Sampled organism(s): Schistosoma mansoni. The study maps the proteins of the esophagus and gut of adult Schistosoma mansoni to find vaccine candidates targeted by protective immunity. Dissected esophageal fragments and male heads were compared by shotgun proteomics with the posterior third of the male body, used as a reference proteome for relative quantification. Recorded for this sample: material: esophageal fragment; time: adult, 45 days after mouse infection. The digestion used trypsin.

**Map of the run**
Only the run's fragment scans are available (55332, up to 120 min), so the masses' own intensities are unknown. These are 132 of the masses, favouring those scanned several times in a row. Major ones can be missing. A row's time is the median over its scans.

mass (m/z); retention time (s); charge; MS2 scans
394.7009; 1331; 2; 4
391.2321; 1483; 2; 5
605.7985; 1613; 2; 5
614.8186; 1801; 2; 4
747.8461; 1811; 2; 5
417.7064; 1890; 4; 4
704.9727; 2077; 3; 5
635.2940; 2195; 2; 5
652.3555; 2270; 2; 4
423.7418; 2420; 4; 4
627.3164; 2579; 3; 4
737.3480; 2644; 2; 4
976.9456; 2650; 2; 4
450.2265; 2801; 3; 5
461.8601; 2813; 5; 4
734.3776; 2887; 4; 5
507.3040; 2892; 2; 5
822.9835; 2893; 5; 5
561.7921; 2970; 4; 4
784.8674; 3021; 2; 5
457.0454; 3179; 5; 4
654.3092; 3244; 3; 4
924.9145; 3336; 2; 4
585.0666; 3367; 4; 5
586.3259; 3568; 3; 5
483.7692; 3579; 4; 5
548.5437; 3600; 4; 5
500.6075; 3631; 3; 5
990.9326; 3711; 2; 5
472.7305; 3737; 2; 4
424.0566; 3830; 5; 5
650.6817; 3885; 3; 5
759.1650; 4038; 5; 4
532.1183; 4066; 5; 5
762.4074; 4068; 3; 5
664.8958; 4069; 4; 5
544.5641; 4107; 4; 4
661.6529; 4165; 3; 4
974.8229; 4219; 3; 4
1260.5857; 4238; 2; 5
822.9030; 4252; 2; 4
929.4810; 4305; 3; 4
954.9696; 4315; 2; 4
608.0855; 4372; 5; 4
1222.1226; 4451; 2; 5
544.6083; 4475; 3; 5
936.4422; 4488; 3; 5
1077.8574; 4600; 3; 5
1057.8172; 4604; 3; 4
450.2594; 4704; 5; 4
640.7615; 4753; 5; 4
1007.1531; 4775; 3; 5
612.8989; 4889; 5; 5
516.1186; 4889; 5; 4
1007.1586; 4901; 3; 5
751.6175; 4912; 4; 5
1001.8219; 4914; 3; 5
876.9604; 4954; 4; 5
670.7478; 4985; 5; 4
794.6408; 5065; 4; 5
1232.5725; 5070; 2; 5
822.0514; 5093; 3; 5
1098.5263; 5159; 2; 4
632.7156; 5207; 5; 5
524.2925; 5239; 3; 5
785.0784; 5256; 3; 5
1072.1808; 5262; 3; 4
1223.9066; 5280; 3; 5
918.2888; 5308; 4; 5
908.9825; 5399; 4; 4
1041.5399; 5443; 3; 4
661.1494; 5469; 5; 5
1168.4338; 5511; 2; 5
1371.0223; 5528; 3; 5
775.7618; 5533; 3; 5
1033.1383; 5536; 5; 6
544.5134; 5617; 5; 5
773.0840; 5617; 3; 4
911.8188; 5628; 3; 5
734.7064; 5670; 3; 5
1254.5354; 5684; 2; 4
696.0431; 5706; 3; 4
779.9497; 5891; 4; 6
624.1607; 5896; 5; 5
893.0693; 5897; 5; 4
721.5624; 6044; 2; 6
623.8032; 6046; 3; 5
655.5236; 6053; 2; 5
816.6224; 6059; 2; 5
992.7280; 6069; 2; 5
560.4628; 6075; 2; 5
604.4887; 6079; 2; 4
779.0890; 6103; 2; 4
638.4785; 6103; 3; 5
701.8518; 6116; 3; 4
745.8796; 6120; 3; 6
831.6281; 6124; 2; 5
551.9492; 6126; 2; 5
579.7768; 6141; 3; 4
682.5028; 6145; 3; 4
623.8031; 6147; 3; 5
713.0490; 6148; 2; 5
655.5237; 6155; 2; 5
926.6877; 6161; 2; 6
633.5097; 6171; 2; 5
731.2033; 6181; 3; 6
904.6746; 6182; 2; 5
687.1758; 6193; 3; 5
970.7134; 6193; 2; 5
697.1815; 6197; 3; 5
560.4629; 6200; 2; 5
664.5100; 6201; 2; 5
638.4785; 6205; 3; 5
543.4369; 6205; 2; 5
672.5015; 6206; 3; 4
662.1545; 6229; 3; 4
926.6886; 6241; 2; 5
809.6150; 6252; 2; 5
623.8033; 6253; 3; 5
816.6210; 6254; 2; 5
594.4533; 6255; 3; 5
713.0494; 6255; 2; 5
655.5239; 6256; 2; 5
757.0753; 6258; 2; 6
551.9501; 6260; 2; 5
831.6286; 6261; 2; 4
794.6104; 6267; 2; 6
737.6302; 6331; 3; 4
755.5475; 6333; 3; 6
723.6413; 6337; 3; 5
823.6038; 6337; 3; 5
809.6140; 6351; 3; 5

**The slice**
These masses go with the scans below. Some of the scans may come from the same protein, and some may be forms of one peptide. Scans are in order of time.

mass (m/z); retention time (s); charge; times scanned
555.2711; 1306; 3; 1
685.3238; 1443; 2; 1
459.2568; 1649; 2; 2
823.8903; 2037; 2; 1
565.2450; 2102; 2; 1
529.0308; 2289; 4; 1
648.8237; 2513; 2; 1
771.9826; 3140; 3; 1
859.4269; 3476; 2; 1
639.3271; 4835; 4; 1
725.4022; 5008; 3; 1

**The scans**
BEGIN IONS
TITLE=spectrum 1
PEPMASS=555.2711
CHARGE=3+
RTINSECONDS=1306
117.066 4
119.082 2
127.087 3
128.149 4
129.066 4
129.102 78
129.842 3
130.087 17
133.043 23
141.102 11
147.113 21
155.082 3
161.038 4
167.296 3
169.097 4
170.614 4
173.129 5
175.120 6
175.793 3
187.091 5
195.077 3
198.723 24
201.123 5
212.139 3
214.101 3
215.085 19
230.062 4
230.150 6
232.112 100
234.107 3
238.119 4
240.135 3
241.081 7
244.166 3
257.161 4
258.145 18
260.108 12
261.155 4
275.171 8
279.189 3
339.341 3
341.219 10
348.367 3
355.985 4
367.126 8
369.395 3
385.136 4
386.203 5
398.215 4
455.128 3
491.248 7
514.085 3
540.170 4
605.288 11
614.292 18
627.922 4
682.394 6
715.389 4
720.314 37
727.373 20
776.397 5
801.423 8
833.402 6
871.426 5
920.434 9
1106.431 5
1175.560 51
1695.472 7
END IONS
Possible identities:
#1 C(cam)VTKPGTSLDNSEQK | 99%
From: Mitochondrial import inner membrane translocase subunit (G4VKK3)
Matched peaks: 147.113 y1, 275.171 y2, 491.248 y4, 605.288 y5, 720.314 y6, 833.402 y7, 920.434 y8, 1175.560 y11, 260.108 b2, 129.102 y1-H2O, 130.087 y1-NH3, 257.161 y2-H2O, 258.145 y2-NH3, 386.203 y3-H2O, 133.043 a1, 232.112 a2, 127.087 PG-CO internal, 155.082 PG internal, 173.129 VT-CO internal, 201.123 VT internal, 212.139 TK-H2O internal, 230.150 TK internal

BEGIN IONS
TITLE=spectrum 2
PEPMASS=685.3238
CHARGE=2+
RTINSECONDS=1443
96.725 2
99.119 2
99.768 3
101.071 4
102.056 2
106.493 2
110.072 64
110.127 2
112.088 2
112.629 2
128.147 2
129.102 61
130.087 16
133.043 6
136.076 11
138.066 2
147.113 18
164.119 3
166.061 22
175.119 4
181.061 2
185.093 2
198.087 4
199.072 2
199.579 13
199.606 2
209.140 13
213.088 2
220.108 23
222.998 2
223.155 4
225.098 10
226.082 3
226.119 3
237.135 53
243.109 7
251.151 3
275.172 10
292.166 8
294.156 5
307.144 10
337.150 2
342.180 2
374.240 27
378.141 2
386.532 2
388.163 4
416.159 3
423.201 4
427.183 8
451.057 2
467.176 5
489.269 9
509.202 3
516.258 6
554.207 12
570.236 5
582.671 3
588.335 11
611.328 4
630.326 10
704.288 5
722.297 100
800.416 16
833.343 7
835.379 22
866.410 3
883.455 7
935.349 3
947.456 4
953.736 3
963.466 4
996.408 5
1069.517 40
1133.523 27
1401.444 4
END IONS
Possible identities:
#1 QNYKIPASC(cam)C(cam)K with an M+1 precursor | 99%
From: Tetraspanin (G4VS95)
Matched peaks: 147.113 y1, 307.144 y2, 467.176 y3, 554.207 y4, 722.297 y6, 835.379 y7, 243.109 b2, 129.102 y1-H2O, 130.087 y1-NH3, 704.288 y6-H2O, 225.098 b2-H2O, 226.082 b2-NH3, 388.163 b3-H2O, 516.258 b4-H2O, 630.326 b5-NH3, 101.071 a1, 416.159 PASC(cam) internal, 133.043 imm C(cam), 136.076 imm Y

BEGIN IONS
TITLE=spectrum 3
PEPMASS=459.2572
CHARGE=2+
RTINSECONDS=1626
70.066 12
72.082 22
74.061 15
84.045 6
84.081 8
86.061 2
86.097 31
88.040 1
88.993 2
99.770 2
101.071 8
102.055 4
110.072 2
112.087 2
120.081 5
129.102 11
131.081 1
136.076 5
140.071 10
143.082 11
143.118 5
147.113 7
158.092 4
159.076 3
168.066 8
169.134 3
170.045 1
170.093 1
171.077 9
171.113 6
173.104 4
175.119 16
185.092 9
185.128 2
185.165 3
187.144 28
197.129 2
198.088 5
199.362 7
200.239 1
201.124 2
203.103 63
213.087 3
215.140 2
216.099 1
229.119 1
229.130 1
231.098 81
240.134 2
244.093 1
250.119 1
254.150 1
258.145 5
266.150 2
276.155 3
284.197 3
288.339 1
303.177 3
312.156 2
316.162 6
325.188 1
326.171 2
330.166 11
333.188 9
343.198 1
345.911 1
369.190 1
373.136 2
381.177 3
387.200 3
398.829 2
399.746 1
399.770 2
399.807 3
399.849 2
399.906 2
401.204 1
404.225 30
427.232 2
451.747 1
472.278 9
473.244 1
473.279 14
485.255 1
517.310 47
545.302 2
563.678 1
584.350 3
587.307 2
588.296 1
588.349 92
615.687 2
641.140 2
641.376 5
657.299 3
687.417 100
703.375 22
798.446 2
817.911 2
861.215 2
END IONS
Possible identities:
#1 TEVALASAR | 99%
From: Mitochondrial import inner membrane translocase subunit (G4VKK3)
Matched peaks: 175.119 y1, 333.188 y3, 404.225 y4, 517.310 y5, 588.349 y6, 687.417 y7, 231.098 b2, 330.166 b3, 401.204 b4, 158.092 y1-NH3, 229.130 y2-NH3, 316.162 y3-NH3, 387.200 y4-NH3, 798.446 y8-H2O, 213.087 b2-H2O, 312.156 b3-H2O, 74.061 a1, 203.103 a2, 131.081 AS-CO internal, 143.118 VA-CO internal, 159.076 AS internal, 171.113 VA internal, 185.128 AL internal, 201.124 EV-CO internal, 229.119 EV internal, 284.197 VAL internal, 343.198 ALAS internal, 72.082 imm V, 84.045 imm E-H2O, 86.097 imm L/I, 102.055 imm E, 112.087 imm R-NH3

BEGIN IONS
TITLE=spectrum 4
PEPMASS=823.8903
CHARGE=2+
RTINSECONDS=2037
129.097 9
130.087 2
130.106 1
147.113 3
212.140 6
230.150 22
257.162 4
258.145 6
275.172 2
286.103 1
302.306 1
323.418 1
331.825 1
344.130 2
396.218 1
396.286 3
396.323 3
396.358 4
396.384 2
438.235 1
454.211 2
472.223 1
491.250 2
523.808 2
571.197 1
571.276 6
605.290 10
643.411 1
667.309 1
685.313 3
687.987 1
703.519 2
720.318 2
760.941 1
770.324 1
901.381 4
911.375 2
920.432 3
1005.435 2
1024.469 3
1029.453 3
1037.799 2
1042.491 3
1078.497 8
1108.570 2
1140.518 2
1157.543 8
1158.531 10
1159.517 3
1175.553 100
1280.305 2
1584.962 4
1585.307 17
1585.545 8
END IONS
Relative to scan 1, the neutral mass is about 17.03 Da lighter. The peaks in common include scan 1's y1, y2, y4, y5, y6, y8 and y11.
Possible identities:
#1 C(pyrocam)VTKPGTSLDNSEQK | 70%
#2 another sequence or form | 30%
From: Mitochondrial import inner membrane translocase subunit (G4VKK3), if the peptide is right
Matched peaks: 147.113 y1, 275.172 y2, 491.250 y4, 605.290 y5, 720.318 y6, 920.432 y8, 1078.497 y10, 1175.553 y11, 344.130 b3, 472.223 b4, 1042.491 b10, 130.087 y1-NH3, 257.162 y2-H2O, 258.145 y2-NH3, 1157.543 y11-H2O, 1158.531 y11-NH3, 454.211 b4-H2O, 1024.469 b10-H2O, 212.140 TK-H2O internal, 230.150 TK internal, 571.276 PGTSLD internal

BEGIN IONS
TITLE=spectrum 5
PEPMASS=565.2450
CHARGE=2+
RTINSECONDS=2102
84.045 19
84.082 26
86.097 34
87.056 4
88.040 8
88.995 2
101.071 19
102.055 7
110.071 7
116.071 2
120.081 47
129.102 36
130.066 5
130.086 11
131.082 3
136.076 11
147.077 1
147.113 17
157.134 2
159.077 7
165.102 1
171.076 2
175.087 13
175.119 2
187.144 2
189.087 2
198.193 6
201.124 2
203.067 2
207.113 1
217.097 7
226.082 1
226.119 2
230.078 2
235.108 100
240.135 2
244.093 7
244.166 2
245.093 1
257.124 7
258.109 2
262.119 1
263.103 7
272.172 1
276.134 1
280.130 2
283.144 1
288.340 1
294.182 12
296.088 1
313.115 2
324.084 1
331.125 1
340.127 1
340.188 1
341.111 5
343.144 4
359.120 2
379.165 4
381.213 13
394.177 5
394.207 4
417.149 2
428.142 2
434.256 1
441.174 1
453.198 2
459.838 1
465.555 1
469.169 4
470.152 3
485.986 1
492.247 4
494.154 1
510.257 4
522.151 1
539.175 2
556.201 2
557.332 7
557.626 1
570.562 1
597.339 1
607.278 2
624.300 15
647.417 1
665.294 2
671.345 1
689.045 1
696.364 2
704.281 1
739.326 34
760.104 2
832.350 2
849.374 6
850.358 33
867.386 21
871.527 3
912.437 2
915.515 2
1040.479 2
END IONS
Possible identities:
#1 DFQDNESFK | 99%
From: Tetraspanin (G4VS95)
Matched peaks: 147.113 y1, 294.182 y2, 381.213 y3, 510.257 y4, 624.300 y5, 739.326 y6, 867.386 y7, 263.103 b2, 129.102 y1-H2O, 130.086 y1-NH3, 492.247 y4-H2O, 607.278 y5-NH3, 849.374 y7-H2O, 850.358 y7-NH3, 245.093 b2-H2O, 88.040 a1, 235.108 a2, 230.078 DN internal, 244.093 QD internal, 276.134 FQ internal, 313.115 NES-H2O internal, 331.125 NES internal, 341.111 DNE-H2O internal, 359.120 DNE internal, 84.045 imm E-H2O, 84.082 imm K-NH3, 87.056 imm N, 101.071 imm Q, 102.055 imm E, 120.081 imm F

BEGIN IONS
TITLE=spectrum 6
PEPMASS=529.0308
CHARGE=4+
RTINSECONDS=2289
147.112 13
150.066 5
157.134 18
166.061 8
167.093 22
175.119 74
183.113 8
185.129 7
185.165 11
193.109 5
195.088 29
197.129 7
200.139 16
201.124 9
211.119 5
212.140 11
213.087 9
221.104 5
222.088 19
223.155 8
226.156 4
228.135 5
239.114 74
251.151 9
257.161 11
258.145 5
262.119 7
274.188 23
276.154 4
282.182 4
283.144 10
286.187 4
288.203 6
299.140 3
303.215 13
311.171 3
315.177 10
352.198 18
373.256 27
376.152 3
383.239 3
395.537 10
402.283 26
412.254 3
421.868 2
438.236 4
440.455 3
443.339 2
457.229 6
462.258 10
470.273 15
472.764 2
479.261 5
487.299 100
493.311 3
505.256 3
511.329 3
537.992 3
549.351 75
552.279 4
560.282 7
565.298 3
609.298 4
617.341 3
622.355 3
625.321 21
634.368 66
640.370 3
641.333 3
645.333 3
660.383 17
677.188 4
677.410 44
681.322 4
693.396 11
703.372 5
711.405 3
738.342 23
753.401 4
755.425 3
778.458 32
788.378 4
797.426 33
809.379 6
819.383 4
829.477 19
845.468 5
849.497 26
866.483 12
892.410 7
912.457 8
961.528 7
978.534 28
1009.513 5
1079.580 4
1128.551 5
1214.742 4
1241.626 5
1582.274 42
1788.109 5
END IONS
Possible identities:
#1 THLNQERPKPDYFNVVR | 99%
From: NADH dehydrogenase [ubiquinone] 1 alpha subcomplex subunit 8 (G4VIB9)
Matched peaks: 175.119 y1, 274.188 y2, 373.256 y3, 487.299 y4, 634.368 y5, 797.426 y6, 912.457 y7, 1009.513 y8, 505.256 y8²⁺, 239.114 b2, 352.198 b3, 257.161 y2-NH3, 470.273 y4-NH3, 617.341 y5-NH3, 221.104 b2-H2O, 211.119 a2, 376.152 PDY internal, 438.236 PKPD internal

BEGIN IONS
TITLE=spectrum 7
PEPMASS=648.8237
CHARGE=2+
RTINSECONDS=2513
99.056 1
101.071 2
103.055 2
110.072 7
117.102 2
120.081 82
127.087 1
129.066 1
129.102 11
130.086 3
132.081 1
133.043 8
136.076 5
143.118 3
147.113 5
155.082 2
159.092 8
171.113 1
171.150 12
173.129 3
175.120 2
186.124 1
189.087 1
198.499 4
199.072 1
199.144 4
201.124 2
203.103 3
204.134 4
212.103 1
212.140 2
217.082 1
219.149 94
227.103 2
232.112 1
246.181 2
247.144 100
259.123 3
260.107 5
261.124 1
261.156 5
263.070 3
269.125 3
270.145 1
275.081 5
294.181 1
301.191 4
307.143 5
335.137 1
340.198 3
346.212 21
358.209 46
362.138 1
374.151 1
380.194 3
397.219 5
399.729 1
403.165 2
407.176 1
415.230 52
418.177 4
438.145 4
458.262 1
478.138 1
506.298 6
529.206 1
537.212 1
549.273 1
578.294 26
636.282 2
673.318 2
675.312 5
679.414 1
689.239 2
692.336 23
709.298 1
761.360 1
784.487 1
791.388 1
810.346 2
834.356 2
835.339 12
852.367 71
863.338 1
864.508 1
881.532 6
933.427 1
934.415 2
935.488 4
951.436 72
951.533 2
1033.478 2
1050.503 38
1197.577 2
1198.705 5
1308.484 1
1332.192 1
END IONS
Possible identities:
#1 VFVVC(cam)NYGPGGK | 99%
From: DIF_9 (Q1WMM8)
Matched peaks: 147.113 y1, 204.134 y2, 261.156 y3, 358.209 y4, 415.230 y5, 578.294 y6, 692.336 y7, 852.367 y8, 951.436 y9, 1050.503 y10, 1197.577 y11, 247.144 b2, 346.212 b3, 129.102 y1-H2O, 130.086 y1-NH3, 186.124 y2-H2O, 340.198 y4-H2O, 675.312 y7-NH3, 835.339 y8-NH3, 418.177 y8-NH3²⁺, 934.415 y9-NH3, 1033.478 y10-NH3, 219.149 a2, 127.087 GP-CO internal, 155.082 GP internal, 171.150 VV-CO internal, 199.144 VV internal, 212.103 GPG internal, 232.112 VC(cam)-CO internal, 260.107 VC(cam) internal, 269.125 GPGG internal, 275.081 C(cam)N internal, 335.137 NYG internal, 374.151 VC(cam)N internal, 438.145 C(cam)NY internal, 537.212 VC(cam)NY internal, 120.081 imm F, 133.043 imm C(cam), 136.076 imm Y

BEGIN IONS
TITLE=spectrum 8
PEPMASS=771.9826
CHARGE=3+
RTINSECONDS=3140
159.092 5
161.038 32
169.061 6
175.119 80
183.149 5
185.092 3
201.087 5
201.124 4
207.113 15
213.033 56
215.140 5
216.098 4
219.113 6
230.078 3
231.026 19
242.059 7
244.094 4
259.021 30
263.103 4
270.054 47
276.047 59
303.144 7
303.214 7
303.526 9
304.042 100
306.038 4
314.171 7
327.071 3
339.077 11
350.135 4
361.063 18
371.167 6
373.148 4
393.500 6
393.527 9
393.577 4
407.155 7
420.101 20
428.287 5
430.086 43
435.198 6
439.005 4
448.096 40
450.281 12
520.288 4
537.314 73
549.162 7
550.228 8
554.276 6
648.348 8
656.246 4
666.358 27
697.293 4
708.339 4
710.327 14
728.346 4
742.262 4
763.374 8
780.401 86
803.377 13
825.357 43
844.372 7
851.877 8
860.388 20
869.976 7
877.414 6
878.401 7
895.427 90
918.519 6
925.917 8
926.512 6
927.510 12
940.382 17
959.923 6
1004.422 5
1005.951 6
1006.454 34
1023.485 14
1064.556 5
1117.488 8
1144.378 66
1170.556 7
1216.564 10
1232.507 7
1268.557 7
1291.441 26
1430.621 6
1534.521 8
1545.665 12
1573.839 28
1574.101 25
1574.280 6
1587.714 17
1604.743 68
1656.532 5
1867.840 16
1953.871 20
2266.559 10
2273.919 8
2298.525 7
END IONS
Possible identities: unknown

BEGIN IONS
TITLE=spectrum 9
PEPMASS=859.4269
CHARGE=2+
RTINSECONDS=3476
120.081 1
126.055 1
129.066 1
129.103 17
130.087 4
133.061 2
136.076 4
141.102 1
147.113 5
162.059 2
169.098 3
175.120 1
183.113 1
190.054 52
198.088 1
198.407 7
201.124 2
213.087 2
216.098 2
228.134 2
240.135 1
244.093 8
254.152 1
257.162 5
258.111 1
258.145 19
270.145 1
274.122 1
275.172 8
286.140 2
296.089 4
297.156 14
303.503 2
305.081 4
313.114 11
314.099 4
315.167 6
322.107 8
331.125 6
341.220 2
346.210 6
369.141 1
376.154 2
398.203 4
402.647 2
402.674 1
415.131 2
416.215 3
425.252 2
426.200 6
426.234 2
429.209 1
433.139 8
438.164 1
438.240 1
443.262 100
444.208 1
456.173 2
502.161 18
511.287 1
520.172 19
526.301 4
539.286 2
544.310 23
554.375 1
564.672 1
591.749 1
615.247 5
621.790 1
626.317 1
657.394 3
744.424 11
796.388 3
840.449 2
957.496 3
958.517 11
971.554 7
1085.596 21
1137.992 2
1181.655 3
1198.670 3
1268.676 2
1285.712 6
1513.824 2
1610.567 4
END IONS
Possible identities:
#1 (ac)-M(ox)DQSLNLNSLTPAQK | 99%
From: Mitochondrial import inner membrane translocase subunit (G4VKK3)
Matched peaks: 147.113 y1, 275.172 y2, 346.210 y3, 443.262 y4, 544.310 y5, 657.394 y6, 744.424 y7, 971.554 y9, 1085.596 y10, 1198.670 y11, 1285.712 y12, 190.054 b1, 305.081 b2, 433.139 b3, 520.172 b4, 129.103 y1-H2O, 130.087 y1-NH3, 257.162 y2-H2O, 258.145 y2-NH3, 425.252 y4-H2O, 426.234 y4-NH3, 526.301 y5-H2O, 1181.655 y11-NH3, 1268.676 y12-NH3, 369.141 b3-CH4SO, 415.131 b3-H2O, 456.173 b4-CH4SO, 502.161 b4-H2O, 615.247 b5-H2O, 796.388 b7-CH4SO, 162.059 a1, 141.102 PA-CO internal, 169.098 PA internal, 183.113 SL-H2O internal, 198.088 QS-H2O internal, 201.124 SL internal, 216.098 QS internal, 228.134 LN internal, 244.093 DQ internal, 270.145 TPA internal, 297.156 PAQ internal, 313.114 DQS-H2O internal, 315.167 SLN internal, 331.125 DQS internal, 341.220 LNL internal, 398.203 TPAQ internal, 416.215 NSLT internal, 429.209 NLNS internal, 444.208 DQSL internal

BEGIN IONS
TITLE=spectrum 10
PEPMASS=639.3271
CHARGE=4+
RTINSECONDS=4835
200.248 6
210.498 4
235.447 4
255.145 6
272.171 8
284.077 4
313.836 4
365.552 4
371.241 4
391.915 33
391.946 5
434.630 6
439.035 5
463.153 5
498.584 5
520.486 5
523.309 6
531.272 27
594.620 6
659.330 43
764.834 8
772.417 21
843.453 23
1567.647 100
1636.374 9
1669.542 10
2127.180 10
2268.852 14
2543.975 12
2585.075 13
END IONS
Possible identities:
#1 LTWSHKLAEMAQEWALQC(cam)VPR | 90%
From: DIF_9 (Q1WMM8)
Matched peaks: 272.171 y2, 371.241 y3, 531.272 y4, 659.330 y5, 772.417 y6, 843.453 y7, 255.145 y2-NH3

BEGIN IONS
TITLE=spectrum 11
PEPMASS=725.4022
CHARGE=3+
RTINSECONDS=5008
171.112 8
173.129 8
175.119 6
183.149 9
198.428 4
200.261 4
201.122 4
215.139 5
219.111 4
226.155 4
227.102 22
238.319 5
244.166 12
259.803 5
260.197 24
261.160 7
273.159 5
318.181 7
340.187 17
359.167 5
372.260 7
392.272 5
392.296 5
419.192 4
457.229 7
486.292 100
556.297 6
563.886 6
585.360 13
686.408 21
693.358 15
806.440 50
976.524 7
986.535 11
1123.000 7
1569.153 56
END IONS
Possible identities:
#1 (ac)-VSLDVHLPTIEELTVPELK | 90%
From: NADH dehydrogenase [ubiquinone] 1 alpha subcomplex subunit 8 (G4VIB9)
Matched peaks: 260.197 y2, 486.292 y4, 585.360 y5, 686.408 y6, 457.229 b4, 556.297 b5, 693.358 b6, 806.440 b7, 986.535 b9-H2O, 201.122 a2, 215.139 TI internal, 227.102 PE internal, 340.187 PEL internal

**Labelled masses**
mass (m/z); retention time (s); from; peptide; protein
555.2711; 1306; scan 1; C(cam)VTKPGTSLDNSEQK; Mitochondrial import inner membrane translocase subunit (G4VKK3)
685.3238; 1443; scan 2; QNYKIPASC(cam)C(cam)K with an M+1 precursor; Tetraspanin (G4VS95)
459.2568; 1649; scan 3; TEVALASAR; Mitochondrial import inner membrane translocase subunit (G4VKK3)
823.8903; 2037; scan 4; C(pyrocam)VTKPGTSLDNSEQK (uncertain); Mitochondrial import inner membrane translocase subunit (G4VKK3), if the peptide is right
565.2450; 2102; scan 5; DFQDNESFK; Tetraspanin (G4VS95)
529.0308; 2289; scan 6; THLNQERPKPDYFNVVR; NADH dehydrogenase [ubiquinone] 1 alpha subcomplex subunit 8 (G4VIB9)
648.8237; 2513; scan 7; VFVVC(cam)NYGPGGK; DIF_9 (Q1WMM8)
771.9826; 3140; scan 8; no label; -
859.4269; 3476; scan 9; (ac)-M(ox)DQSLNLNSLTPAQK; Mitochondrial import inner membrane translocase subunit (G4VKK3)
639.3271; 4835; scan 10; LTWSHKLAEMAQEWALQC(cam)VPR; DIF_9 (Q1WMM8)
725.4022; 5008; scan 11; (ac)-VSLDVHLPTIEELTVPELK; NADH dehydrogenase [ubiquinone] 1 alpha subcomplex subunit 8 (G4VIB9)

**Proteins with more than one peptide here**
- Scans 1, 3 and 9: 3 peptides of Mitochondrial import inner membrane translocase subunit (G4VKK3). These scans cover residues 1-15, 24-32 and 46-60 of its 91 residues. Scan 4 may belong here too.
- Scans 2 and 5: 2 peptides of Tetraspanin (G4VS95). These scans cover residues 180-188 and 190-200 of its 270 residues.
- Scans 6 and 11: 2 peptides of NADH dehydrogenase [ubiquinone] 1 alpha subcomplex subunit 8 (G4VIB9). These scans cover residues 2-20 and 116-132 of its 178 residues.
- Scans 7 and 10: 2 peptides of DIF_9 (Q1WMM8). These scans cover residues 61-81 and 163-174 of its 193 residues.